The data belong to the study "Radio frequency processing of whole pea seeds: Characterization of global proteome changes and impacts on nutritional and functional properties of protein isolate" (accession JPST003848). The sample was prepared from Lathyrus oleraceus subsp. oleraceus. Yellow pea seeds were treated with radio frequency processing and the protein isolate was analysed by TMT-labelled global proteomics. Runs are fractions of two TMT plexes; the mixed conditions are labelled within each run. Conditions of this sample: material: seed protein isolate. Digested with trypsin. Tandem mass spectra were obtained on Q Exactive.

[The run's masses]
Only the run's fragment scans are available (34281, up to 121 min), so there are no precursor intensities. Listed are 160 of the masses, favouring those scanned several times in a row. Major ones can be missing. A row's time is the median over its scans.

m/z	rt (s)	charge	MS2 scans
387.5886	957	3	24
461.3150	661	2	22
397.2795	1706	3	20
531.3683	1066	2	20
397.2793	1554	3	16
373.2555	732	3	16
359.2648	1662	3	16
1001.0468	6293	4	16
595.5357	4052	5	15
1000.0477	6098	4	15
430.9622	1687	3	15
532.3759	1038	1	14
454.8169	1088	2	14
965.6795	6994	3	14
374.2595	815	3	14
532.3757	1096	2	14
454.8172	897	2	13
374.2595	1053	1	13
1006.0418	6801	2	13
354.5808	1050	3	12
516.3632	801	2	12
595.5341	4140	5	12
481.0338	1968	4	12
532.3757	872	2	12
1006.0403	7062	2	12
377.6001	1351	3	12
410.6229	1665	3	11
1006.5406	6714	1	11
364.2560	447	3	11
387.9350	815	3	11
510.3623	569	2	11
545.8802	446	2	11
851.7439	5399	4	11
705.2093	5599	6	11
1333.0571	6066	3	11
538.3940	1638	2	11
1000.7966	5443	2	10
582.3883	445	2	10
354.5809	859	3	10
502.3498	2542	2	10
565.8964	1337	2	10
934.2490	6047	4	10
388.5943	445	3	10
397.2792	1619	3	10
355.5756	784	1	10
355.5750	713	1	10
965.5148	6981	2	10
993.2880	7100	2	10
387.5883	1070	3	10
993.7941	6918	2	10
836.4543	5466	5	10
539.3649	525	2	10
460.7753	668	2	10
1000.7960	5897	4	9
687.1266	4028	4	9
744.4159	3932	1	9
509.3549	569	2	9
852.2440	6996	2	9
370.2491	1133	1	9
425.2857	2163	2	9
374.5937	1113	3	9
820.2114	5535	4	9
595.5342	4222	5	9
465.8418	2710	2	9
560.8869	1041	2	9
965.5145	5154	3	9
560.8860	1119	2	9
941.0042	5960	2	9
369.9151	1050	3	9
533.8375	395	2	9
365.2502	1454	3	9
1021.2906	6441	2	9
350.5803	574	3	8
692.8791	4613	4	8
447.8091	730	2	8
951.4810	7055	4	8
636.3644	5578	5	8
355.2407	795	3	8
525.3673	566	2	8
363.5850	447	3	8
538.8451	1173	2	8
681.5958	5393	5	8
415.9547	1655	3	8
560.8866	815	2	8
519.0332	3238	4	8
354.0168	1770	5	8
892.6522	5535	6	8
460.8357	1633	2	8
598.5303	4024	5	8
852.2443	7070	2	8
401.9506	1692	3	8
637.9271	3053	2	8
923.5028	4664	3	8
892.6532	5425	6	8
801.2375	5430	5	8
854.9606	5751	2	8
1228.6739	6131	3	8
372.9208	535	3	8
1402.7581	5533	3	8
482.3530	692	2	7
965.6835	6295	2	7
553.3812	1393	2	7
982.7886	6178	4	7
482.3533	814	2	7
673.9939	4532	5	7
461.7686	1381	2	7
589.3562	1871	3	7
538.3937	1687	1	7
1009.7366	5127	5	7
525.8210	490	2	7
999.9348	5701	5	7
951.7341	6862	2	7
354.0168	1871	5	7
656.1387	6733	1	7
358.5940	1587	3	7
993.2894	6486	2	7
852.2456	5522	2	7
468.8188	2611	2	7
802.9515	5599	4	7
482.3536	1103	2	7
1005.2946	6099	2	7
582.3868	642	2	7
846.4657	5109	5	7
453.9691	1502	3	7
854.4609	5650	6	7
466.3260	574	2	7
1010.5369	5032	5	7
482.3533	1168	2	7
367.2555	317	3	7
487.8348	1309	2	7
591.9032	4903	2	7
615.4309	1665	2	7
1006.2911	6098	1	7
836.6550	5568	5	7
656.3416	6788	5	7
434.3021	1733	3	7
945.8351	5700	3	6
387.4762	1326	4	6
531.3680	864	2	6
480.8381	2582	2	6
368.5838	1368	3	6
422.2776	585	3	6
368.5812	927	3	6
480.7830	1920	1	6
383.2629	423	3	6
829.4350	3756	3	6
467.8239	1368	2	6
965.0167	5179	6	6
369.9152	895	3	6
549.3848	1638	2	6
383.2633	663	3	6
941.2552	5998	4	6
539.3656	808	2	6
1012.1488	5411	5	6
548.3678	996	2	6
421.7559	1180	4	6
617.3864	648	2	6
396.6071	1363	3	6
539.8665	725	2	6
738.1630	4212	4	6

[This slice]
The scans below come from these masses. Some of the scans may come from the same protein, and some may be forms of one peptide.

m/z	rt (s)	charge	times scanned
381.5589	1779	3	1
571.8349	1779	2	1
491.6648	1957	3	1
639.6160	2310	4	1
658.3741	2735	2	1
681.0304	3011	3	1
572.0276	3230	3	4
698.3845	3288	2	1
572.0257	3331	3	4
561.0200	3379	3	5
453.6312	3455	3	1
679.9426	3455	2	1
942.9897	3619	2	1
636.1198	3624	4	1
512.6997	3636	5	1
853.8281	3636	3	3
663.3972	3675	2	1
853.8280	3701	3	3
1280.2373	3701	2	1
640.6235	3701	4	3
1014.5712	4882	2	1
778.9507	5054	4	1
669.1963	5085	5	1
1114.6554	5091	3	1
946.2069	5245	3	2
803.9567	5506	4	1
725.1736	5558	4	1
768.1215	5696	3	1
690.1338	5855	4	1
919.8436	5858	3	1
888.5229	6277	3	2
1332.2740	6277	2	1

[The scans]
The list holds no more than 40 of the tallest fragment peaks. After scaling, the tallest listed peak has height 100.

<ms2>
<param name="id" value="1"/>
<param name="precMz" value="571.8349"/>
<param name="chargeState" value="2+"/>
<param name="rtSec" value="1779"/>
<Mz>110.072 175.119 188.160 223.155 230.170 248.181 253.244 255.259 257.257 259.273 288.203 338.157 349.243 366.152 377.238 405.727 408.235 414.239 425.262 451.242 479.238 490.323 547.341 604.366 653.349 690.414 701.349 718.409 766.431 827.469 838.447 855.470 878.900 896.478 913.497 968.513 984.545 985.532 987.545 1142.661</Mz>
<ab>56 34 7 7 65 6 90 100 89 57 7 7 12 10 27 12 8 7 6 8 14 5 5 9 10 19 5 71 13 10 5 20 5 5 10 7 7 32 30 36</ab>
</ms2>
Match: [+229.1629]-FIGGNHIR (0.99)
Source protein: Uncharacterized protein (KIW84_064889, A0A9D4WDY2)
Peak labels: 175.119: y1; 288.203: y2; 425.262: y3; 653.349: y6; 766.431: y7; 377.238: b1; 490.323: b2; 547.341: b3; 604.366: b4; 718.409: b5; 855.470: b6; 408.235: y3-NH3; 838.447: b6-NH3; 349.243: a1; 690.414: a5; 827.469: a6; 1142.661: prec; 366.152: internal GGNH; 110.072: immonium H; 230.170: tag ion

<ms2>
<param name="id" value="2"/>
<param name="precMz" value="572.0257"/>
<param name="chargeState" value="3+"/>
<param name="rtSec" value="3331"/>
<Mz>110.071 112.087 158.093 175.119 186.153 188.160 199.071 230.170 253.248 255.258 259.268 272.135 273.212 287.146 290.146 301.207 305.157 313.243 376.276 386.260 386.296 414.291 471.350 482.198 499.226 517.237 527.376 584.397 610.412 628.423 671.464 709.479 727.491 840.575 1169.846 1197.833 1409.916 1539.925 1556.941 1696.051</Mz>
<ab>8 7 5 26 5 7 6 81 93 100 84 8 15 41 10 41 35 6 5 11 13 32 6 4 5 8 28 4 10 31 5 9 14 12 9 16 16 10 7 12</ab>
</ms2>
Match: [+229.1629]-AILTVLK[+229.1629]P[+15.9949]NDR (0.75); else something unlisted (0.25)
Source protein: Cupin type-1 domain-containing protein (KIW84_050650, A0A9D5AEW2), if the peptide is right
Peak labels: 175.119: y1; 290.146: y2; 517.237: y4; 301.207: b1; 414.291: b2; 527.376: b3; 628.423: b4; 727.491: b5; 840.575: b6; 1197.833: b7; 158.093: y1-NH3; 272.135: y2-H2O; 499.226: y4-H2O; 610.412: b4-H2O; 709.479: b5-H2O; 273.212: a1; 386.296: a2; 1169.846: a7; 584.397: internal LK[+229.1629]P[+15.9949]; 671.464: internal TVLK[+229.1629]; 112.087: immonium R-NH3; 230.170: tag ion

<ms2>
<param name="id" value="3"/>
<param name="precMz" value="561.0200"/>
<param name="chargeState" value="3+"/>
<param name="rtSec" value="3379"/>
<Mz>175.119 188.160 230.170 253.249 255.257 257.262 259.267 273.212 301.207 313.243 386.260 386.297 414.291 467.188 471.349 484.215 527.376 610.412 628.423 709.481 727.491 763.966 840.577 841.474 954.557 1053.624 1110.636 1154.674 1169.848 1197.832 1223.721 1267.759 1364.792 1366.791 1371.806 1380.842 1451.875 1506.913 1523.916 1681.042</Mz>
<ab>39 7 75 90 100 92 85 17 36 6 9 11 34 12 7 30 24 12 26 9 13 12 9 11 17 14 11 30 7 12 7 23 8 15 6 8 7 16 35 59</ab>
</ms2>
Match: [+229.1629]-AILTVLK[+229.1629]PN[-17.0265]DR (0.70); else something unlisted (0.30)
Source protein: Cupin type-1 domain-containing protein (KIW84_050650, A0A9D5AEW2), if the peptide is right
Peak labels: 175.119: y1; 484.215: y4; 841.474: y5; 954.557: y6; 1053.624: y7; 1154.674: y8; 1267.759: y9; 1380.842: y10; 301.207: b1; 414.291: b2; 527.376: b3; 628.423: b4; 727.491: b5; 840.577: b6; 1197.832: b7; 467.188: y4-NH3; 610.412: b4-H2O; 709.481: b5-H2O; 273.212: a1; 386.297: a2; 1681.042: prec; 230.170: tag ion

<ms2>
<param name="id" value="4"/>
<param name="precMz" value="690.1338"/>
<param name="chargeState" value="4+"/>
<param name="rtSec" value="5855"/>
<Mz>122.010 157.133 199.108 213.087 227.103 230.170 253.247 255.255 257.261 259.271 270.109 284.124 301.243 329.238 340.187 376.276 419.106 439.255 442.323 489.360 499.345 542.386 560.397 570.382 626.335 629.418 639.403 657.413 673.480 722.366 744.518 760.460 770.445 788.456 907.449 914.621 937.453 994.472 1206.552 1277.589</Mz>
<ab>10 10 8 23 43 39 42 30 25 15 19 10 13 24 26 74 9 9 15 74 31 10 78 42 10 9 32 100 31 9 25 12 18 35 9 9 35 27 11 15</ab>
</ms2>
Match: [+229.1629]-VLGASMC[+45.9877]GPDAPEIVQGIAIAIK[+229.1629] (0.90)
Source protein: Glutathione reductase, cytosolic (Q43621)
Peak labels: 376.276: y1; 489.360: y2; 560.397: y3; 673.480: y4; 744.518: y5; 914.621: y7; 329.238: b1; 442.323: b2; 499.345: b3; 570.382: b4; 657.413: b5; 788.456: b6; 937.453: b7; 994.472: b8; 1206.552: b10; 1277.589: b11; 542.386: y3-H2O; 639.403: b5-H2O; 770.445: b6-H2O; 301.243: a1; 629.418: a5; 760.460: a6; 199.108: internal PE-CO; 213.087: internal PD; 227.103: internal PE; 270.109: internal GPD; 284.124: internal PDA; 340.187: internal PEI; 419.106: internal C[+45.9877]GPD; 439.255: internal PEIV; 230.170: tag ion

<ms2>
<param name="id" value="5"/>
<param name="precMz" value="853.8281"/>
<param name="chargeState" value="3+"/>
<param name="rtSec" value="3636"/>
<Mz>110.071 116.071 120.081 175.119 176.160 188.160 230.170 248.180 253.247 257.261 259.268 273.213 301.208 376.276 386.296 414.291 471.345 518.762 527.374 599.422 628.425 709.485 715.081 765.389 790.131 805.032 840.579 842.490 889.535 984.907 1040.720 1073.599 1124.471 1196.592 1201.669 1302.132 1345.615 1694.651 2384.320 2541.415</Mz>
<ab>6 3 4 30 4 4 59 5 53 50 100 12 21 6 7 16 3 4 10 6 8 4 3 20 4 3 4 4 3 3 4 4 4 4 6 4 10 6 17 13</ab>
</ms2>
Match: [+229.1629]-AILTVLK[+229.1629]PNDRDSFNLER (0.90)
Source protein: Cupin type-1 domain-containing protein (KIW84_050650, A0A9D5AEW2)
Peak labels: 175.119: y1; 765.389: y6; 518.762: y8²⁺; 1073.599: y16²⁺; 301.208: b1; 414.291: b2; 527.374: b3; 628.425: b4; 840.579: b6; 599.422: b7²⁺; 1345.615: y11-NH3; 709.485: b5-H2O; 889.535: b12-NH3²⁺; 273.213: a1; 386.296: a2; 120.081: immonium F; 230.170: tag ion

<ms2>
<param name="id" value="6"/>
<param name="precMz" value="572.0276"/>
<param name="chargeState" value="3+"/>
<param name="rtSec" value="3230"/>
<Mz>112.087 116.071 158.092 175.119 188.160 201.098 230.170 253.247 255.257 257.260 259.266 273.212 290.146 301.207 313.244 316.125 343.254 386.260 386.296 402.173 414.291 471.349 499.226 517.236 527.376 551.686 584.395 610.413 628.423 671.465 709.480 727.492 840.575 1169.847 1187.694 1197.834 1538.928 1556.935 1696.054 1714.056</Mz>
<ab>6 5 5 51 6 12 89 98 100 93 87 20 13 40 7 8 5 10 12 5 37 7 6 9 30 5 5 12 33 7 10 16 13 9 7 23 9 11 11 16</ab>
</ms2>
Compared with scan 5, this peptide measures about 845.40 Da lighter. The peaks in common include that scan's b1, b2, b3, b4, b6 and y1.
Match: [+229.1629]-AILTVLK[+229.1629]P[+15.9949]NDR (0.70); else something unlisted (0.30)
Source protein: Cupin type-1 domain-containing protein (KIW84_050650, A0A9D5AEW2), if the peptide is right
Peak labels: 175.119: y1; 290.146: y2; 517.236: y4; 1187.694: y8; 301.207: b1; 414.291: b2; 527.376: b3; 628.423: b4; 727.492: b5; 840.575: b6; 1197.834: b7; 158.092: y1-NH3; 499.226: y4-H2O; 610.413: b4-H2O; 709.480: b5-H2O; 273.212: a1; 386.296: a2; 1714.056: prec; 584.395: internal LK[+229.1629]P[+15.9949]; 671.465: internal TVLK[+229.1629]; 112.087: immonium R-NH3; 230.170: tag ion

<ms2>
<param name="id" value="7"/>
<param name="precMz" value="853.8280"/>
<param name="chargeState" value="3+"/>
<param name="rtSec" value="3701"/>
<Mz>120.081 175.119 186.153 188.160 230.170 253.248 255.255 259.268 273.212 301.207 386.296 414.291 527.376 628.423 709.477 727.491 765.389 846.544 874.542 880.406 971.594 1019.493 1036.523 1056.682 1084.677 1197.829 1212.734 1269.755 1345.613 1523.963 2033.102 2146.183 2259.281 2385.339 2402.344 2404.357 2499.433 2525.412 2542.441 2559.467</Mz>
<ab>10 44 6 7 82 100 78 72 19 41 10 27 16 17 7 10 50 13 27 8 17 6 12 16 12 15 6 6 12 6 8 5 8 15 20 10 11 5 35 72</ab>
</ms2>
The same precursor as scan 5. Recurring here: that scan's b1, b2, b3, b4, y1 and y6.
Match: [+229.1629]-AILTVLK[+229.1629]PNDRDSFNLER (0.99)
Source protein: Cupin type-1 domain-containing protein (KIW84_050650, A0A9D5AEW2)
Peak labels: 175.119: y1; 765.389: y6; 1036.523: y8; 2033.102: y15; 2146.183: y16; 2259.281: y17; 301.207: b1; 414.291: b2; 527.376: b3; 628.423: b4; 727.491: b5; 1197.829: b7; 1523.963: b10; 2385.339: b17; 1019.493: y8-NH3; 1345.613: y11-NH3; 709.477: b5-H2O; 273.212: a1; 386.296: a2; 2559.467: prec; 120.081: immonium F; 230.170: tag ion

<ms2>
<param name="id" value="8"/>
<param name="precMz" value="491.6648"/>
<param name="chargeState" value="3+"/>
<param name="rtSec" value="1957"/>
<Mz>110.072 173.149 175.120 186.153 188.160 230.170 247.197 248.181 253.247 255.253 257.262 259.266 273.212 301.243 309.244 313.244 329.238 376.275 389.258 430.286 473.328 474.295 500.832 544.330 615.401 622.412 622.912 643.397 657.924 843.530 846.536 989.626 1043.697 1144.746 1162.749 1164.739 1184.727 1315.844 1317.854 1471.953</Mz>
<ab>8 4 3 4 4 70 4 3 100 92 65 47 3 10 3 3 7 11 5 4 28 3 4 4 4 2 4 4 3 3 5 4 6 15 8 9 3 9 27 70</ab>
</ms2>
Match: [+229.1629]-VTGGVK[+229.1629]PK[+229.1629] (0.90)
Source protein: Glutathione reductase, cytosolic (Q43621)
Peak labels: 376.275: y1; 473.328: y2; 1043.697: y6; 1144.746: y7; 329.238: b1; 430.286: b2; 544.330: b4; 643.397: b5; 500.832: b6²⁺; 301.243: a1; 615.401: a5; 230.170: tag ion

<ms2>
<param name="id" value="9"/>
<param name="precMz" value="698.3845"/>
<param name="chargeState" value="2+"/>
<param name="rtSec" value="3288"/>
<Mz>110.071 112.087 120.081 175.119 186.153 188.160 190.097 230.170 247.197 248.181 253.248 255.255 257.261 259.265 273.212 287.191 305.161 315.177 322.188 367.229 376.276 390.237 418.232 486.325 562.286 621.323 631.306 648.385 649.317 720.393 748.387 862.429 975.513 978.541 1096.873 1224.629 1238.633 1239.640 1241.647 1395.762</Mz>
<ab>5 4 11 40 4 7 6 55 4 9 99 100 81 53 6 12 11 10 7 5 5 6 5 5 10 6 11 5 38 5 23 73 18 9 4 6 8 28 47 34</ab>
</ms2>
Match: [+229.1629]-GMGSSVNLVFR (0.99)
Source protein: Glutathione reductase, cytosolic (Q43621)
Peak labels: 175.119: y1; 322.188: y2; 648.385: y5; 978.541: y9; 287.191: b1; 418.232: b2; 562.286: b4; 649.317: b5; 748.387: b6; 862.429: b7; 975.513: b8; 305.161: y2-NH3; 631.306: b5-H2O; 390.237: a2; 621.323: a5; 720.393: a6; 1395.762: prec; 112.087: immonium R-NH3; 120.081: immonium F; 230.170: tag ion

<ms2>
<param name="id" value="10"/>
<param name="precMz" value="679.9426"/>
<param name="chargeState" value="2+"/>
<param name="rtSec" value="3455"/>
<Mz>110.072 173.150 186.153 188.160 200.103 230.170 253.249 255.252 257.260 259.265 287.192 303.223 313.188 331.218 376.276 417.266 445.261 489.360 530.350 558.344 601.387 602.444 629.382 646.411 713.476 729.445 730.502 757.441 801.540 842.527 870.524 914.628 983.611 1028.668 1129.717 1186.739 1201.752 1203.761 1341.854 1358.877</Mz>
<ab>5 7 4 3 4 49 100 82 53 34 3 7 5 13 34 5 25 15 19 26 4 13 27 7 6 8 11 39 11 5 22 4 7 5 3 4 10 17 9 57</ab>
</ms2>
Match: [+229.1629]-TNLAQLIK[+229.1629] (0.99)
Source protein: Glutathione reductase, cytosolic (Q43621)
Peak labels: 376.276: y1; 489.360: y2; 602.444: y3; 730.502: y4; 801.540: y5; 914.628: y6; 1028.668: y7; 331.218: b1; 445.261: b2; 558.344: b3; 629.382: b4; 757.441: b5; 870.524: b6; 983.611: b7; 713.476: y4-NH3; 303.223: a1; 417.266: a2; 530.350: a3; 601.387: a4; 729.445: a5; 842.527: a6; 1358.877: prec; 313.188: internal LAQ; 230.170: tag ion

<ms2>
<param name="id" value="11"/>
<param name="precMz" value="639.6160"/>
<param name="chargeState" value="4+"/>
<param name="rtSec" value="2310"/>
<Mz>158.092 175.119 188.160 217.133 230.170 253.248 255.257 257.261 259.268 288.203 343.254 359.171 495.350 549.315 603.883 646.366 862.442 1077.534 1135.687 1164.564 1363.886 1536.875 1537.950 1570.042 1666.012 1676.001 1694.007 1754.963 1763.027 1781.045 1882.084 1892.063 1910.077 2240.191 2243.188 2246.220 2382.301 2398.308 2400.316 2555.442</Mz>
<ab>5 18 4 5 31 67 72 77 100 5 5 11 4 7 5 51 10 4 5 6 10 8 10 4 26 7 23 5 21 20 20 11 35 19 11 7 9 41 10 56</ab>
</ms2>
Match: [+229.1629]-SSSK[+229.1629]K[+229.1629]SVSSQSEPFNLR (0.99)
Source protein: a variant or close relative of Cupin type-1 domain-containing protein (KIW84_050650, A0A9D5AEW2)
Peak labels: 175.119: y1; 288.203: y2; 549.315: y4; 646.366: y5; 862.442: y7; 1077.534: y9; 1164.564: y10; 1694.007: b10; 1781.045: b11; 1910.077: b12; 158.092: y1-NH3; 1676.001: b10-H2O; 1763.027: b11-H2O; 1892.063: b12-H2O; 1666.012: a10; 1882.084: a12; 2555.442: prec; 359.171: internal PFN; 230.170: tag ion

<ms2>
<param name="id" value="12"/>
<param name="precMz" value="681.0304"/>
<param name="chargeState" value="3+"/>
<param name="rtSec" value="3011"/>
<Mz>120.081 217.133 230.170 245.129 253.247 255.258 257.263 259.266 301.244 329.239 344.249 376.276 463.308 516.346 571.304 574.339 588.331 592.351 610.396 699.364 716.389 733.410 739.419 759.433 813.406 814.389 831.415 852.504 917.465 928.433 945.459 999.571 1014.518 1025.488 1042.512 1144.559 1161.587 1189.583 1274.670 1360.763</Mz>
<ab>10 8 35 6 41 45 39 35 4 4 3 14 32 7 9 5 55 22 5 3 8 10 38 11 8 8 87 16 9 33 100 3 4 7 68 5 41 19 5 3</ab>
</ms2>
Match: [+229.1629]-RSDQDNPFIFESK[+229.1629] (0.99)
Source protein: Cupin type-1 domain-containing protein (KIW84_050650, A0A9D5AEW2)
Peak labels: 376.276: y1; 463.308: y2; 592.351: y3; 739.419: y4; 852.504: y5; 999.571: y6; 588.331: b3; 716.389: b4; 831.415: b5; 945.459: b6; 1042.512: b7; 1189.583: b8; 574.339: y3-H2O; 571.304: b3-NH3; 699.364: b4-NH3; 813.406: b5-H2O; 814.389: b5-NH3; 928.433: b6-NH3; 1025.488: b7-NH3; 917.465: a6; 1014.518: a7; 1161.587: a8; 217.133: internal PF-CO; 245.129: internal PF; 120.081: immonium F; 230.170: tag ion

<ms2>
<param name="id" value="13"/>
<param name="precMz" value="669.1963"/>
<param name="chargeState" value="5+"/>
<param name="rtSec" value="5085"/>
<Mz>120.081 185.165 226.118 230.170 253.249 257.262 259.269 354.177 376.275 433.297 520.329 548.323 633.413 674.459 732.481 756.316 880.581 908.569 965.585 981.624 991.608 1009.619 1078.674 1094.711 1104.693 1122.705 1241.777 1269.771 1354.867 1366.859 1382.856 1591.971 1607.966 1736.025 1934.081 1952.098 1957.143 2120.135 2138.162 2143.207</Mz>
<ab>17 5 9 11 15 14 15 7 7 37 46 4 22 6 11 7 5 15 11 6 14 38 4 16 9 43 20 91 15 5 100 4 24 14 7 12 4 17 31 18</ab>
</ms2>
Match: [+229.1629]-SK[+229.1629]PHTIFLPQQTDADFILVVLSGK[+229.1629] (0.99)
Source protein: Cupin type-1 domain-containing protein (KIW84_050650, A0A9D5AEW2)
Peak labels: 376.275: y1; 433.297: y2; 520.329: y3; 633.413: y4; 732.481: y5; 674.459: b2; 908.569: b4; 1009.619: b5; 1122.705: b6; 1269.771: b7; 1382.856: b8; 1607.966: b10; 1736.025: b11; 1952.098: b13; 2138.162: b15; 991.608: b5-H2O; 1104.693: b6-H2O; 1934.081: b13-H2O; 2120.135: b15-H2O; 880.581: a4; 981.624: a5; 1094.711: a6; 1241.777: a7; 1354.867: a8; 226.118: internal PQ; 354.177: internal PQQ; 120.081: immonium F; 230.170: tag ion

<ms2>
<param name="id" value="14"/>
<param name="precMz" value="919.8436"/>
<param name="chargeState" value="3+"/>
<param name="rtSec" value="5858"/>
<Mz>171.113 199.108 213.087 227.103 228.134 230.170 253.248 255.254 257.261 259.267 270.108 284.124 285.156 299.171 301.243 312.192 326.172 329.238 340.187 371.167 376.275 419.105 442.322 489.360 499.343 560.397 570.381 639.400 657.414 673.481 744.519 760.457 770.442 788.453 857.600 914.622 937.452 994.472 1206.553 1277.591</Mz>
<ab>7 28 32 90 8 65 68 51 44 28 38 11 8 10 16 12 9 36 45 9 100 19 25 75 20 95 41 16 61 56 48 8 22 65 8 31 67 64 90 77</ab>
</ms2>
Same neutral mass as scan 4, in a different charge state and at about the same time. The peaks in common include that scan's b10, b11, y1, y2, y3, y4, y5 and y7.
Match: [+229.1629]-VLGASMC[+45.9877]GPDAPEIVQGIAIAIK[+229.1629] (0.90)
Source protein: Glutathione reductase, cytosolic (Q43621)
Peak labels: 376.275: y1; 489.360: y2; 560.397: y3; 673.481: y4; 744.519: y5; 857.600: y6; 914.622: y7; 329.238: b1; 442.322: b2; 499.343: b3; 570.381: b4; 657.414: b5; 788.453: b6; 937.452: b7; 994.472: b8; 1206.553: b10; 1277.591: b11; 639.400: b5-H2O; 770.442: b6-H2O; 301.243: a1; 760.457: a6; 171.113: internal LG; 199.108: internal PE-CO; 213.087: internal PD; 227.103: internal PE; 228.134: internal VQ; 270.108: internal GPD; 284.124: internal PDA; 285.156: internal VQG; 299.171: internal QGI; 340.187: internal PEI; 419.105: internal C[+45.9877]GPD; 230.170: tag ion

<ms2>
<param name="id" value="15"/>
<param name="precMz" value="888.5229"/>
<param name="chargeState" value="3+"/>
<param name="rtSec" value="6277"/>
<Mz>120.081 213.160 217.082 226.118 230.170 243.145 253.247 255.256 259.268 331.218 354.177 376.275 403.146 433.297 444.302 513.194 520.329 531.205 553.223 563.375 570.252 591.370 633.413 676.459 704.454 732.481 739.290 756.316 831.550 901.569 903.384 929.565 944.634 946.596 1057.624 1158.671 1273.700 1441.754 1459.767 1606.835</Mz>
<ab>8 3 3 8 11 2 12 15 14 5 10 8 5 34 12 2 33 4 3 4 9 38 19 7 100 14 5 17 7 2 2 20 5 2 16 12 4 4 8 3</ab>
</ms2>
Compared with scan 13, the neutral mass is about 678.40 Da lighter. The peaks in common include that scan's y1, y2, y3, y4 and y5. Shifted by that mass: scan 13's b5 to 331.218 (b1 here), b6 to 444.302 (b2 here), b7 to 591.370 (b3 here), b8 to 704.454 (b4 here), b10 to 929.565 (b6 here).
Match: [+229.1629]-TIFLPQQTDADFILVVLSGK[+229.1629] (0.99)
Source protein: Cupin type-1 domain-containing protein (KIW84_050650, A0A9D5AEW2)
Peak labels: 376.275: y1; 433.297: y2; 520.329: y3; 633.413: y4; 732.481: y5; 831.550: y6; 944.634: y7; 331.218: b1; 444.302: b2; 591.370: b3; 704.454: b4; 929.565: b6; 1057.624: b7; 1158.671: b8; 1273.700: b9; 1459.767: b11; 1606.835: b12; 1441.754: b11-H2O; 563.375: a3; 676.459: a4; 901.569: a6; 213.160: internal LV; 217.082: internal TD; 226.118: internal PQ; 354.177: internal PQQ; 403.146: internal TDAD; 570.252: internal PQQTD; 120.081: immonium F; 230.170: tag ion

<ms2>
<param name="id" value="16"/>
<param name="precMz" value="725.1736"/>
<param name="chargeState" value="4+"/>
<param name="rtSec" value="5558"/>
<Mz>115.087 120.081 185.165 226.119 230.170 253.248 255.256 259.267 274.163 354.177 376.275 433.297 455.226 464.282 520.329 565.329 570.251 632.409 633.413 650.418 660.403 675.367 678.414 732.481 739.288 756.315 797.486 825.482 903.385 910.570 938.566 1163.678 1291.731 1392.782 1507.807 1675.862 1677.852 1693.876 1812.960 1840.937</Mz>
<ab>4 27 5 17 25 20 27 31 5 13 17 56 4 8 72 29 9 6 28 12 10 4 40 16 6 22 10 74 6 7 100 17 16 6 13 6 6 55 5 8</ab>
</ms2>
Against scan 15, the neutral mass is about 234.12 Da heavier. Recurring here: that scan's y1, y2, y3, y4 and y5. Shifted by that mass: scan 15's b1 to 565.329 (b3 here), b2 to 678.414 (b4 here), b3 to 825.482 (b5 here), b4 to 938.566 (b6 here), b6 to 1163.678 (b8 here).
Match: [+229.1629]-PHTIFLPQQTDADFILVVLSGK[+229.1629] (0.99)
Source protein: Cupin type-1 domain-containing protein (KIW84_050650, A0A9D5AEW2)
Peak labels: 376.275: y1; 433.297: y2; 520.329: y3; 633.413: y4; 732.481: y5; 464.282: b2; 565.329: b3; 678.414: b4; 825.482: b5; 938.566: b6; 1163.678: b8; 1291.731: b9; 1392.782: b10; 1507.807: b11; 1693.876: b13; 1840.937: b14; 274.163: b3-H2O²⁺; 1675.862: b13-H2O; 650.418: a4; 797.486: a5; 910.570: a6; 226.119: internal PQ; 354.177: internal PQQ; 455.226: internal PQQT; 570.251: internal PQQTD; 120.081: immonium F; 230.170: tag ion

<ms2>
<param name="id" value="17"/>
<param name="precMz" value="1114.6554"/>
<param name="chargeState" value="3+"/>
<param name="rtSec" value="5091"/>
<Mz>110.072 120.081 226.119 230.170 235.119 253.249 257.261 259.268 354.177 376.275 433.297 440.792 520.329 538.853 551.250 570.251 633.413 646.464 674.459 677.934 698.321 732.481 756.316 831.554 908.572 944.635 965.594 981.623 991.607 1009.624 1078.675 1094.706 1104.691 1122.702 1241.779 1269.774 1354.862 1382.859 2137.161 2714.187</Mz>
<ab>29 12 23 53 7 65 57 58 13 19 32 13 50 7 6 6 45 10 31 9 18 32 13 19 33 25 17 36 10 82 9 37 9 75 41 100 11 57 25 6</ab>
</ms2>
Same neutral mass as scan 13, in a different charge state and at about the same time. The peaks in common include scan 13's b6, b7, b8, y1, y2, y3, y4 and y5.
Match: [+229.1629]-SK[+229.1629]PHTIFLPQQTDADFILVVLSGK[+229.1629] (0.99)
Source protein: Cupin type-1 domain-containing protein (KIW84_050650, A0A9D5AEW2)
Peak labels: 376.275: y1; 433.297: y2; 520.329: y3; 633.413: y4; 732.481: y5; 831.554: y6; 944.635: y7; 674.459: b2; 908.572: b4; 1009.624: b5; 1122.702: b6; 1269.774: b7; 1382.859: b8; 991.607: b5-H2O; 1104.691: b6-H2O; 646.464: a2; 981.623: a5; 1094.706: a6; 1241.779: a7; 1354.862: a8; 226.119: internal PQ; 235.119: internal PH; 354.177: internal PQQ; 570.251: internal PQQTD; 110.072: immonium H; 120.081: immonium F; 230.170: tag ion

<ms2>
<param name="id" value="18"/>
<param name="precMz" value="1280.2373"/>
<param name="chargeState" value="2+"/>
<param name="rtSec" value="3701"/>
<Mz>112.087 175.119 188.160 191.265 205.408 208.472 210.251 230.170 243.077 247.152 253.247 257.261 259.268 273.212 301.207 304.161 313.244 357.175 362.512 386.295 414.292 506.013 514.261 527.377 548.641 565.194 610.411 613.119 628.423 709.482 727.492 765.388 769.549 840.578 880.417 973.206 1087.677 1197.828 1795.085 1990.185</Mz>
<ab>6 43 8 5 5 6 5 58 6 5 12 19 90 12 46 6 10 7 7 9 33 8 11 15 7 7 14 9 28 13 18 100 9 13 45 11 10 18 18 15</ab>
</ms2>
The same neutral mass as scan 7, at another charge and at about the same time. The peaks in common include that scan's b1, b2, b3, b4, b5, b7, y1 and y6.
Match: [+229.1629]-AILTVLK[+229.1629]PNDRDSFNLER (0.90)
Source protein: Cupin type-1 domain-containing protein (KIW84_050650, A0A9D5AEW2)
Peak labels: 175.119: y1; 304.161: y2; 765.388: y6; 880.417: y7; 301.207: b1; 414.292: b2; 527.377: b3; 628.423: b4; 727.492: b5; 840.578: b6; 1197.828: b7; 1795.085: b12; 514.261: y4-NH3; 610.411: b4-H2O; 709.482: b5-H2O; 273.212: a1; 386.295: a2; 357.175: internal NLE; 112.087: immonium R-NH3; 230.170: tag ion

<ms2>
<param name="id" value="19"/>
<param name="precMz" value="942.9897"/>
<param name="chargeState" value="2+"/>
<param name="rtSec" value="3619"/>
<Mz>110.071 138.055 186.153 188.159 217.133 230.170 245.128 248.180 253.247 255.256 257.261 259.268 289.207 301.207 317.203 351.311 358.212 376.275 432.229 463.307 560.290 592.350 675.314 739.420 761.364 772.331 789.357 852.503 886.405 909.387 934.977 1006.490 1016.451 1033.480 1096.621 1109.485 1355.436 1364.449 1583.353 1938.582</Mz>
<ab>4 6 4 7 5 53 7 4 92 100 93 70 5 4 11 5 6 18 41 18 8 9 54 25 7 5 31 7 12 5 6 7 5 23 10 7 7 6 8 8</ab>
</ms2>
Relative to scan 12, the neutral mass is about 156.10 Da lighter. Shared peaks include that scan's y1, y2, y3, y4 and y5. Shifted by that mass: that scan's b3 to 432.229 (b2 here), b4 to 560.290 (b3 here), b5 to 675.314 (b4 here), b6 to 789.357 (b5 here), b7 to 886.405 (b6 here).
Match: [+229.1629]-SDQDNPFIFESK[+229.1629] (0.99)
Source protein: Cupin type-1 domain-containing protein (KIW84_050650, A0A9D5AEW2)
Peak labels: 376.275: y1; 463.307: y2; 592.350: y3; 739.420: y4; 852.503: y5; 1096.621: y7; 317.203: b1; 432.229: b2; 560.290: b3; 675.314: b4; 789.357: b5; 886.405: b6; 1033.480: b7; 772.331: b5-NH3; 1016.451: b7-NH3; 289.207: a1; 761.364: a5; 358.212: internal PFI; 230.170: tag ion

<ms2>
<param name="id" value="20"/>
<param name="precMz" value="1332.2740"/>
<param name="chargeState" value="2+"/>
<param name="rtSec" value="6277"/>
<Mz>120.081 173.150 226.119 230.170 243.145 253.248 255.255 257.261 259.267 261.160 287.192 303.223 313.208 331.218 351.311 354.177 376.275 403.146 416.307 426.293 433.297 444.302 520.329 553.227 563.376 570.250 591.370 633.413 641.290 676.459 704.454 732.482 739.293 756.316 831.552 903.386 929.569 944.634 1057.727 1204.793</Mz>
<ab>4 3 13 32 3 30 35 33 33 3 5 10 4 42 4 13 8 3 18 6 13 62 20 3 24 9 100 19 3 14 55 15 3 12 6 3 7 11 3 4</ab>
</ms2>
Same neutral mass as scan 15, in a different charge state and at about the same time. Recurring here: scan 15's b6, y1, y2, y3, y4, y5, y6 and y7.
Match: [+229.1629]-TIFLPQQTDADFILVVLSGK[+229.1629] (0.99)
Source protein: Cupin type-1 domain-containing protein (KIW84_050650, A0A9D5AEW2)
Peak labels: 376.275: y1; 433.297: y2; 520.329: y3; 633.413: y4; 732.482: y5; 831.552: y6; 944.634: y7; 1057.727: y8; 1204.793: y9; 331.218: b1; 444.302: b2; 591.370: b3; 704.454: b4; 929.569: b6; 426.293: b2-H2O; 303.223: a1; 416.307: a2; 563.376: a3; 676.459: a4; 226.119: internal PQ; 261.160: internal IF; 354.177: internal PQQ; 403.146: internal TDAD; 570.250: internal PQQTD; 641.290: internal PQQTDA; 120.081: immonium F; 230.170: tag ion

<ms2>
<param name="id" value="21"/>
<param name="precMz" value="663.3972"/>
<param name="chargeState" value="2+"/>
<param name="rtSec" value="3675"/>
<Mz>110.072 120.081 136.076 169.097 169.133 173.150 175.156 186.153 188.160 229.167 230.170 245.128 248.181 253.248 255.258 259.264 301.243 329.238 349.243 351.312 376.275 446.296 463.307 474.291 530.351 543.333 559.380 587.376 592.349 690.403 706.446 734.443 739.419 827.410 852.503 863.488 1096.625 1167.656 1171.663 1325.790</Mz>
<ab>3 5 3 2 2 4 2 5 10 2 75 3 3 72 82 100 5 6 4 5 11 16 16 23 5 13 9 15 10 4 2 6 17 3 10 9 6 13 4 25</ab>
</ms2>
Relative to scan 19, the neutral mass is about 559.18 Da lighter. The peaks in common include scan 19's y1, y2, y3, y4 and y5. Moved by the same mass: that scan's b7 to 474.291 (b2 here).
Match: [+229.1629]-PFIFESK[+229.1629] (0.99)
Source protein: Cupin type-1 domain-containing protein (KIW84_050650, A0A9D5AEW2)
Peak labels: 376.275: y1; 463.307: y2; 592.349: y3; 739.419: y4; 852.503: y5; 474.291: b2; 587.376: b3; 734.443: b4; 863.488: b5; 446.296: a2; 559.380: a3; 706.446: a4; 1325.790: prec; 120.081: immonium F; 230.170: tag ion

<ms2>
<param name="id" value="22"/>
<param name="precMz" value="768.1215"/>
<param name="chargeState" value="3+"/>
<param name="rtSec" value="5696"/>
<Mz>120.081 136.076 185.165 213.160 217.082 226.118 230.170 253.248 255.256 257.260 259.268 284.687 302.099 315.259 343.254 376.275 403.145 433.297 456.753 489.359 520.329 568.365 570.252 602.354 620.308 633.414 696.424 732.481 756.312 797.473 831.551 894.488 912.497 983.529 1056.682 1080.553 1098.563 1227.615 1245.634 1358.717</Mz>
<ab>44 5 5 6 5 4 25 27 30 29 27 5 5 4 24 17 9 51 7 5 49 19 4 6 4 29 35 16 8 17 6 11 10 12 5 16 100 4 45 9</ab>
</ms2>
Against scan 20, this peptide measures about 361.19 Da lighter. The peaks in common include that scan's y1, y2, y3, y4, y5 and y6. Moved by the same mass: scan 20's b4 to 343.254 (b1 here), b6 to 568.365 (b3 here).
Match: [+229.1629]-LPQQTDADFILVVLSGK[+229.1629] (0.99)
Source protein: Cupin type-1 domain-containing protein (KIW84_050650, A0A9D5AEW2)
Peak labels: 376.275: y1; 433.297: y2; 520.329: y3; 633.414: y4; 732.481: y5; 831.551: y6; 343.254: b1; 568.365: b3; 696.424: b4; 797.473: b5; 912.497: b6; 983.529: b7; 1098.563: b8; 1245.634: b9; 1358.717: b10; 894.488: b6-H2O; 1080.553: b8-H2O; 1227.615: b9-H2O; 315.259: a1; 185.165: internal LV-CO; 213.160: internal LV; 217.082: internal TD; 226.118: internal PQ; 302.099: internal DAD; 403.145: internal TDAD; 570.252: internal PQQTD; 120.081: immonium F; 230.170: tag ion

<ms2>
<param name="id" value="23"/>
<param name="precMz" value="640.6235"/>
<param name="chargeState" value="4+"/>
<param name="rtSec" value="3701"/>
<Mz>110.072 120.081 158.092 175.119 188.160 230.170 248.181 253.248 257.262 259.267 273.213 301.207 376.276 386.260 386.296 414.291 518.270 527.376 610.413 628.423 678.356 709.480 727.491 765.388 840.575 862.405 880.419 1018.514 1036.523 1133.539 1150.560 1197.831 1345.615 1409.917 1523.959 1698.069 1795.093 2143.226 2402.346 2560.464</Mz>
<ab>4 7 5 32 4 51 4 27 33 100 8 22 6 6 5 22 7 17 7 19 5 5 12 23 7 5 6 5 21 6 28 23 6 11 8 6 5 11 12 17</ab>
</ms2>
Match: [+229.1629]-AILTVLK[+229.1629]PDDRNSFNLER (0.75); else [+229.1629]-AILTVLK[+229.1629]PNDRDSFNLER (0.10); else something unlisted (0.15)
The fragments do not clearly separate these candidates.
Source protein: Vicilin (P13918), if the peptide is right
Peak labels (best match): 175.119: y1; 678.356: y5; 765.388: y6; 518.270: y8²⁺; 1150.560: y9; 301.207: b1; 414.291: b2; 527.376: b3; 628.423: b4; 727.491: b5; 840.575: b6; 1197.831: b7; 1409.917: b9; 1795.093: b12; 2143.226: b15; 158.092: y1-NH3; 862.405: y7-NH3; 1018.514: y8-NH3; 1133.539: y9-NH3; 1345.615: y11-NH3; 610.413: b4-H2O; 709.480: b5-H2O; 273.213: a1; 386.296: a2; 120.081: immonium F; 230.170: tag ion

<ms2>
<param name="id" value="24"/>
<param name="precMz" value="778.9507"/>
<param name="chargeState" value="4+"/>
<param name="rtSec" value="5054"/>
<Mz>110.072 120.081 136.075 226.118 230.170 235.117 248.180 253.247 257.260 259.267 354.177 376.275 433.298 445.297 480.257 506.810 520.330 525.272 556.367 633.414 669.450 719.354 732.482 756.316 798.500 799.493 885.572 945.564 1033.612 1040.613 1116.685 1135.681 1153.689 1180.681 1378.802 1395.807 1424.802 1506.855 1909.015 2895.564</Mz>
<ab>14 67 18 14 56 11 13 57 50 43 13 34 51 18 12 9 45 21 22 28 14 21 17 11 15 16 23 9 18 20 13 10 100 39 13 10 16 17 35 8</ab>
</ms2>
Relative to scan 17, this peptide measures about 229.17 Da lighter. The peaks in common include that scan's y1, y2, y3, y4 and y5. Moved by the same mass: that scan's b2 to 445.297, b7 to 1040.613, b8 to 1153.689.
Match: SK[+229.1629]PHTIFLPQQTDADFILVVLSGK[+229.1629] (0.90)
Source protein: Cupin type-1 domain-containing protein (KIW84_050650, A0A9D5AEW2)
Peak labels: 376.275: y1; 433.298: y2; 520.330: y3; 633.414: y4; 732.482: y5; 445.297: b2; 1040.613: b7; 1153.689: b8; 1378.802: b10; 1506.855: b11; 1909.015: b15; 1135.681: b8-H2O; 226.118: internal PQ; 235.117: internal PH; 354.177: internal PQQ; 110.072: immonium H; 120.081: immonium F; 230.170: tag ion

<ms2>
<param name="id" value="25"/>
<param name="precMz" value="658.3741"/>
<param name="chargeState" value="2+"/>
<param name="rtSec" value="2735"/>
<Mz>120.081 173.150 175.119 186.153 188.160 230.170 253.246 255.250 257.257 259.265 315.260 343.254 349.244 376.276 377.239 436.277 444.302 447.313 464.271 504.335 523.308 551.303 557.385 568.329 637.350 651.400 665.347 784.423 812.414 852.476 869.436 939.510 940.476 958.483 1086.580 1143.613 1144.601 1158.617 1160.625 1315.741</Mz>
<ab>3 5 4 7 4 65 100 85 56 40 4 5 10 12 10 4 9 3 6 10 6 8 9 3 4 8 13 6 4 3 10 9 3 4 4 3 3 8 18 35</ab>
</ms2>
Match: [+229.1629]-FSSNFGAK[+229.1629] (0.99)
Source protein: Glutathione reductase, cytosolic (Q43621)
Peak labels: 376.276: y1; 447.313: y2; 504.335: y3; 651.400: y4; 852.476: y6; 939.510: y7; 377.239: b1; 464.271: b2; 551.303: b3; 665.347: b4; 812.414: b5; 869.436: b6; 940.476: b7; 349.244: a1; 436.277: a2; 523.308: a3; 637.350: a4; 784.423: a5; 1315.741: prec; 120.081: immonium F; 230.170: tag ion

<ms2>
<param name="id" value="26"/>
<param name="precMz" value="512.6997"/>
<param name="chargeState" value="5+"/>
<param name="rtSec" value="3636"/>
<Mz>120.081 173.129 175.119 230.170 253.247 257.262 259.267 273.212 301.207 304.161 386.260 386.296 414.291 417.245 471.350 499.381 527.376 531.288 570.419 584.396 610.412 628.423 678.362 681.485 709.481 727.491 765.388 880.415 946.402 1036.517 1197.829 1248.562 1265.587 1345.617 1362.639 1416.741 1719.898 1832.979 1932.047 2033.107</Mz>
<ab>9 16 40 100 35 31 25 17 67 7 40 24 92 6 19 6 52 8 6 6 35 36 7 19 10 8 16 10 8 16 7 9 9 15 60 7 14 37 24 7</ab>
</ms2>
The same neutral mass as scan 7, at another charge. Shared peaks include scan 7's b3, b4, b5, b7, y1, y6, y8 and y15.
Match: [+229.1629]-AILTVLK[+229.1629]PNDRDSFNLER (0.99)
Source protein: Cupin type-1 domain-containing protein (KIW84_050650, A0A9D5AEW2)
Peak labels: 175.119: y1; 304.161: y2; 417.245: y3; 531.288: y4; 678.362: y5; 765.388: y6; 880.415: y7; 1036.517: y8; 1265.587: y10; 1362.639: y11; 1719.898: y12; 1832.979: y13; 1932.047: y14; 2033.107: y15; 301.207: b1; 414.291: b2; 527.376: b3; 628.423: b4; 727.491: b5; 1197.829: b7; 1248.562: y10-NH3; 1345.617: y11-NH3; 610.412: b4-H2O; 709.481: b5-H2O; 273.212: a1; 386.296: a2; 499.381: a3; 471.350: internal LK[+229.1629]; 570.419: internal VLK[+229.1629]; 120.081: immonium F; 230.170: tag ion

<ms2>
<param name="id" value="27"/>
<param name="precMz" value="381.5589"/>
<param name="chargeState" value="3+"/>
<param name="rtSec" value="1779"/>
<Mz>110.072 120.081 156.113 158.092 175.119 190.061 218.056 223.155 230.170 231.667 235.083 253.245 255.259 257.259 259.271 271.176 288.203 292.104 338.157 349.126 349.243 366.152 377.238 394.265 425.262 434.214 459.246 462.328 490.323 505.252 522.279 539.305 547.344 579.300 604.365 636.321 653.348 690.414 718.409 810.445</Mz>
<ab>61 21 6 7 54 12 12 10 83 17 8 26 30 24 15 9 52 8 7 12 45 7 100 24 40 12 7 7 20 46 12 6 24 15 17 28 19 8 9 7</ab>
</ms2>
Same neutral mass as scan 1, at another charge and at about the same time. Shared peaks include scan 1's b2, b3, b4, b5, y1, y2, y3 and y6.
Match: [+229.1629]-FIGGNHIR (0.99)
Source protein: Uncharacterized protein (KIW84_064889, A0A9D4WDY2)
Peak labels: 175.119: y1; 288.203: y2; 425.262: y3; 539.305: y4; 653.348: y6; 377.238: b1; 490.323: b2; 547.344: b3; 604.365: b4; 718.409: b5; 158.092: y1-NH3; 271.176: y2-NH3; 522.279: y4-NH3; 579.300: y5-NH3; 636.321: y6-NH3; 349.243: a1; 462.328: a2; 690.414: a5; 366.152: internal GGNH; 110.072: immonium H; 120.081: immonium F; 230.170: tag ion

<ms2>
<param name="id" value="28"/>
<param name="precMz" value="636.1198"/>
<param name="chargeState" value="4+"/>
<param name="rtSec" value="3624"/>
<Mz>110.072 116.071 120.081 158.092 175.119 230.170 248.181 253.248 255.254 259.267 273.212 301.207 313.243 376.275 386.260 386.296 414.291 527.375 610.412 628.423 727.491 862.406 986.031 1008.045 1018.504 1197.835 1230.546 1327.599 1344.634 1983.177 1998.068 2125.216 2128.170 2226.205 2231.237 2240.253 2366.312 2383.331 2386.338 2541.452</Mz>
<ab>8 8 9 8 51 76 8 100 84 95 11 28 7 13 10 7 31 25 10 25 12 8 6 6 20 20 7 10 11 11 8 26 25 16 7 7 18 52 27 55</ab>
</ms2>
Match: [+229.1629]-AILTVLK[+229.1629]PNDRD[-18.0106]SFNLER (0.35); else [+229.1629]-AILTVLK[+229.1629]PNDRDS[-18.0106]FNLER (0.25); else [+229.1629]-AILTVLK[+229.1629]PNDRDSFNLE[-18.0106]R (0.20); else something unlisted (0.20)
Same sequence; the site is what is uncertain.
Source protein: Cupin type-1 domain-containing protein (KIW84_050650, A0A9D5AEW2)
Peak labels (best match): 175.119: y1; 862.406: y7; 1018.504: y8; 1344.634: y11; 1008.045: y15²⁺; 2128.170: y16; 301.207: b1; 414.291: b2; 527.375: b3; 628.423: b4; 727.491: b5; 1197.835: b7; 2125.216: b15; 158.092: y1-NH3; 1230.546: y10-NH3; 1327.599: y11-NH3; 1998.068: y15-NH3; 610.412: b4-H2O; 273.212: a1; 386.296: a2; 2541.452: prec; 120.081: immonium F; 230.170: tag ion

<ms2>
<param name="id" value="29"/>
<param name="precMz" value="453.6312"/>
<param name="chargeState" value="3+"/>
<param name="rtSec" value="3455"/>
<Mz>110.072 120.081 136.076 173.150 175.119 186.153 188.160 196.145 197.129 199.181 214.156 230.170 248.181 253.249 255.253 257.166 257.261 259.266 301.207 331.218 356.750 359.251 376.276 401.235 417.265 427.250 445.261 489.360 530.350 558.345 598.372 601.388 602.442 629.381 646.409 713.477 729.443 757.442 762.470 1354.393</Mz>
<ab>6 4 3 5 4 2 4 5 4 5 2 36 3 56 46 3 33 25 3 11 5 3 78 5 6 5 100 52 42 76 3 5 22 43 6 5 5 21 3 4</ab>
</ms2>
Same neutral mass as scan 10, at another charge and at about the same time. The peaks in common include that scan's b1, b2, b3, b4, b5, y1, y2 and y3.
Match: [+229.1629]-TNLAQLIK[+229.1629] (0.99)
Source protein: Glutathione reductase, cytosolic (Q43621)
Peak labels: 376.276: y1; 489.360: y2; 602.442: y3; 331.218: b1; 445.261: b2; 558.345: b3; 629.381: b4; 757.442: b5; 359.251: y1-NH3; 713.477: y4-NH3; 427.250: b2-H2O; 417.265: a2; 530.350: a3; 601.388: a4; 729.443: a5; 230.170: tag ion

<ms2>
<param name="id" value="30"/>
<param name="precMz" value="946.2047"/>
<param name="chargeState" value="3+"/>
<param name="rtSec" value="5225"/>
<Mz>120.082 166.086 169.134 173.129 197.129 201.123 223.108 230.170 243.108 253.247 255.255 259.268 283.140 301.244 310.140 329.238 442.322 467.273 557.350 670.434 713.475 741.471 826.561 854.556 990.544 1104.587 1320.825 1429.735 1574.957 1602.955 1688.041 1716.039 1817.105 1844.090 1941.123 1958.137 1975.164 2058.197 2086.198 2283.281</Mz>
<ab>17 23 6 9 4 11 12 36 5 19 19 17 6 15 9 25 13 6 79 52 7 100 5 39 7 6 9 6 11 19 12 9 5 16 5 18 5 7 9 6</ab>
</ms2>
Match: [+229.1629]-VLDLAIPVNRPGQIQNQQSILSGF (0.99)
Source protein: a variant or close relative of Cupin type-1 domain-containing protein (KIW84_050650, A0A9D5AEW2)
Peak labels: 166.086: y1; 223.108: y2; 310.140: y3; 329.238: b1; 442.322: b2; 557.350: b3; 670.434: b4; 741.471: b5; 854.556: b6; 1320.825: b10; 1602.955: b13; 1716.039: b14; 1844.090: b15; 1958.137: b16; 2086.198: b17; 1941.123: b16-NH3; 2283.281: b19-H2O; 301.244: a1; 713.475: a5; 826.561: a6; 1574.957: a13; 1688.041: a14; 2058.197: a17; 169.134: internal PV-CO; 173.129: internal SI-CO; 197.129: internal PV; 201.123: internal SI; 243.108: internal QN; 283.140: internal PGQ; 467.273: internal PVNR; 120.082: immonium F; 230.170: tag ion

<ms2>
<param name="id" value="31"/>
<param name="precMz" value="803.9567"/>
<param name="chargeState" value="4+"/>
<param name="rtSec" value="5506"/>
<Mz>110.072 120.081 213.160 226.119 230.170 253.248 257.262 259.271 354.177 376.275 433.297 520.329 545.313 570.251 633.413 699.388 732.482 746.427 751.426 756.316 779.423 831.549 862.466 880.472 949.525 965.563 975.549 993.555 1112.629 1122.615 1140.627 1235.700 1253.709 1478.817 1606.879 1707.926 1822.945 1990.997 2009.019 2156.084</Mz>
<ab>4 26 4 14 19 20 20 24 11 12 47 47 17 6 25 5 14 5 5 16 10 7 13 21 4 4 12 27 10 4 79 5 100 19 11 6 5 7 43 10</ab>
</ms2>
Against scan 24, this peptide measures about 100.02 Da heavier. The peaks in common include scan 24's y1, y2, y3, y4 and y5. Moved by the same mass: scan 24's b2 to 545.313, b7 to 1140.627, b8 to 1253.709, b10 to 1478.817, b11 to 1606.879.
Match: [+229.1629]-SK[+100.0160]PHTIFLPQQTDADFILVVLSGK[+229.1629] (0.90)
Source protein: Cupin type-1 domain-containing protein (KIW84_050650, A0A9D5AEW2)
Peak labels: 376.275: y1; 433.297: y2; 520.329: y3; 633.413: y4; 732.482: y5; 831.549: y6; 545.313: b2; 779.423: b4; 880.472: b5; 993.555: b6; 1140.627: b7; 1253.709: b8; 1478.817: b10; 1606.879: b11; 1707.926: b12; 1822.945: b13; 2009.019: b15; 2156.084: b16; 862.466: b5-H2O; 975.549: b6-H2O; 1122.615: b7-H2O; 1235.700: b8-H2O; 1990.997: b15-H2O; 751.426: a4; 965.563: a6; 1112.629: a7; 213.160: internal LV; 226.119: internal PQ; 354.177: internal PQQ; 570.251: internal PQQTD; 110.072: immonium H; 120.081: immonium F; 230.170: tag ion

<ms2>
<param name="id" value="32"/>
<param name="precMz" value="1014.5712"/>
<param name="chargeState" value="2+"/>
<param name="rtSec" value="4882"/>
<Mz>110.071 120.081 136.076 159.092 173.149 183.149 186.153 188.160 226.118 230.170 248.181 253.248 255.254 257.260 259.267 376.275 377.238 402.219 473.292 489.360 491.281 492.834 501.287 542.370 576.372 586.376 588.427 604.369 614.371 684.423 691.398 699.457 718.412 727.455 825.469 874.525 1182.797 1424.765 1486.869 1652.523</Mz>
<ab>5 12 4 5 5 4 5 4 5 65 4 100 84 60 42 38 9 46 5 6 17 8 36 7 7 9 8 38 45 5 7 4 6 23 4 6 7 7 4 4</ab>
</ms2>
Match: [+229.1629]-GDVLIFTSTFNPMK[+229.1629] (0.95)
Source protein: Glutathione reductase, cytosolic (Q43621)
Peak labels: 376.275: y1; 604.369: y3; 718.412: y4; 402.219: b2; 501.287: b3; 614.371: b4; 727.455: b5; 874.525: b6; 1424.765: b11; 473.292: a3; 586.376: a4; 699.457: a5; 120.081: immonium F; 230.170: tag ion

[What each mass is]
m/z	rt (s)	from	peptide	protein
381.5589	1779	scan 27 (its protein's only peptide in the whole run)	[+229.1629]-FIGGNHIR	Uncharacterized protein (A0A9D4WDY2) (rests on one peptide)
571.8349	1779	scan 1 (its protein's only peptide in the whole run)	[+229.1629]-FIGGNHIR	Uncharacterized protein (A0A9D4WDY2) (rests on one peptide)
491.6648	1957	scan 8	[+229.1629]-VTGGVK[+229.1629]PK[+229.1629]	Glutathione reductase, cytosolic (Q43621)
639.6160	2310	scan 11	[+229.1629]-SSSK[+229.1629]K[+229.1629]SVSSQSEPFNLR	a variant or close relative of Cupin type-1 domain-containing protein (A0A9D5AEW2)
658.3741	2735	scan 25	[+229.1629]-FSSNFGAK[+229.1629]	Glutathione reductase, cytosolic (Q43621)
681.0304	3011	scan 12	[+229.1629]-RSDQDNPFIFESK[+229.1629]	Cupin type-1 domain-containing protein (A0A9D5AEW2)
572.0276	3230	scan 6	[+229.1629]-AILTVLK[+229.1629]P[+15.9949]NDR (uncertain)	Cupin type-1 domain-containing protein (A0A9D5AEW2), if the peptide is right
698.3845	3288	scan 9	[+229.1629]-GMGSSVNLVFR	Glutathione reductase, cytosolic (Q43621)
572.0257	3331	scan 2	[+229.1629]-AILTVLK[+229.1629]P[+15.9949]NDR (uncertain)	Cupin type-1 domain-containing protein (A0A9D5AEW2), if the peptide is right
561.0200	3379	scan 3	[+229.1629]-AILTVLK[+229.1629]PN[-17.0265]DR (uncertain)	Cupin type-1 domain-containing protein (A0A9D5AEW2), if the peptide is right
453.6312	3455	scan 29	[+229.1629]-TNLAQLIK[+229.1629]	Glutathione reductase, cytosolic (Q43621)
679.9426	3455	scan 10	[+229.1629]-TNLAQLIK[+229.1629]	Glutathione reductase, cytosolic (Q43621)
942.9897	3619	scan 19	[+229.1629]-SDQDNPFIFESK[+229.1629]	Cupin type-1 domain-containing protein (A0A9D5AEW2)
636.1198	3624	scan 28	[+229.1629]-AILTVLK[+229.1629]PNDRD[-18.0106]SFNLER (site uncertain)	Cupin type-1 domain-containing protein (A0A9D5AEW2)
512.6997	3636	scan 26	[+229.1629]-AILTVLK[+229.1629]PNDRDSFNLER	Cupin type-1 domain-containing protein (A0A9D5AEW2)
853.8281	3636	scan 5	[+229.1629]-AILTVLK[+229.1629]PNDRDSFNLER	Cupin type-1 domain-containing protein (A0A9D5AEW2)
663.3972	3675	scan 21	[+229.1629]-PFIFESK[+229.1629]	Cupin type-1 domain-containing protein (A0A9D5AEW2)
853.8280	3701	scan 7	[+229.1629]-AILTVLK[+229.1629]PNDRDSFNLER	Cupin type-1 domain-containing protein (A0A9D5AEW2)
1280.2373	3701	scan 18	[+229.1629]-AILTVLK[+229.1629]PNDRDSFNLER	Cupin type-1 domain-containing protein (A0A9D5AEW2)
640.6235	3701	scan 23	[+229.1629]-AILTVLK[+229.1629]PDDRNSFNLER (uncertain)	Vicilin (P13918), if the peptide is right
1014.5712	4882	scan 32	[+229.1629]-GDVLIFTSTFNPMK[+229.1629]	Glutathione reductase, cytosolic (Q43621)
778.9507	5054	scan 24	SK[+229.1629]PHTIFLPQQTDADFILVVLSGK[+229.1629]	Cupin type-1 domain-containing protein (A0A9D5AEW2)
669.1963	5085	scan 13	[+229.1629]-SK[+229.1629]PHTIFLPQQTDADFILVVLSGK[+229.1629]	Cupin type-1 domain-containing protein (A0A9D5AEW2)
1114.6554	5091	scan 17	[+229.1629]-SK[+229.1629]PHTIFLPQQTDADFILVVLSGK[+229.1629]	Cupin type-1 domain-containing protein (A0A9D5AEW2)
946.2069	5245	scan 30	[+229.1629]-VLDLAIPVNRPGQIQNQQSILSGF	a variant or close relative of Cupin type-1 domain-containing protein (A0A9D5AEW2)
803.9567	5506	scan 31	[+229.1629]-SK[+100.0160]PHTIFLPQQTDADFILVVLSGK[+229.1629]	Cupin type-1 domain-containing protein (A0A9D5AEW2)
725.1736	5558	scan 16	[+229.1629]-PHTIFLPQQTDADFILVVLSGK[+229.1629]	Cupin type-1 domain-containing protein (A0A9D5AEW2)
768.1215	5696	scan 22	[+229.1629]-LPQQTDADFILVVLSGK[+229.1629]	Cupin type-1 domain-containing protein (A0A9D5AEW2)
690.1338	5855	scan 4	[+229.1629]-VLGASMC[+45.9877]GPDAPEIVQGIAIAIK[+229.1629]	Glutathione reductase, cytosolic (Q43621)
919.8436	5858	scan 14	[+229.1629]-VLGASMC[+45.9877]GPDAPEIVQGIAIAIK[+229.1629]	Glutathione reductase, cytosolic (Q43621)
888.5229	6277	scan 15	[+229.1629]-TIFLPQQTDADFILVVLSGK[+229.1629]	Cupin type-1 domain-containing protein (A0A9D5AEW2)
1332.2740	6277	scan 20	[+229.1629]-TIFLPQQTDADFILVVLSGK[+229.1629]	Cupin type-1 domain-containing protein (A0A9D5AEW2)

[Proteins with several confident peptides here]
- Scans 4, 8, 9, 10, 14, 25, 29 and 32: 6 peptides of Glutathione reductase, cytosolic (Q43621). These scans cover residues 42-49, 223-233, 264-271, 398-411, 434-456 and 488-495 of its 498 residues.
- Scans 5, 7, 11, 12, 13, 15, 16, 17, 18, 19, 20, 21, 22, 24, 26, 28, 30 and 31: 10 peptides of Cupin type-1 domain-containing protein (KIW84_050650, A0A9D5AEW2) or of its close relatives. Scans 2, 3 and 6 may belong here too.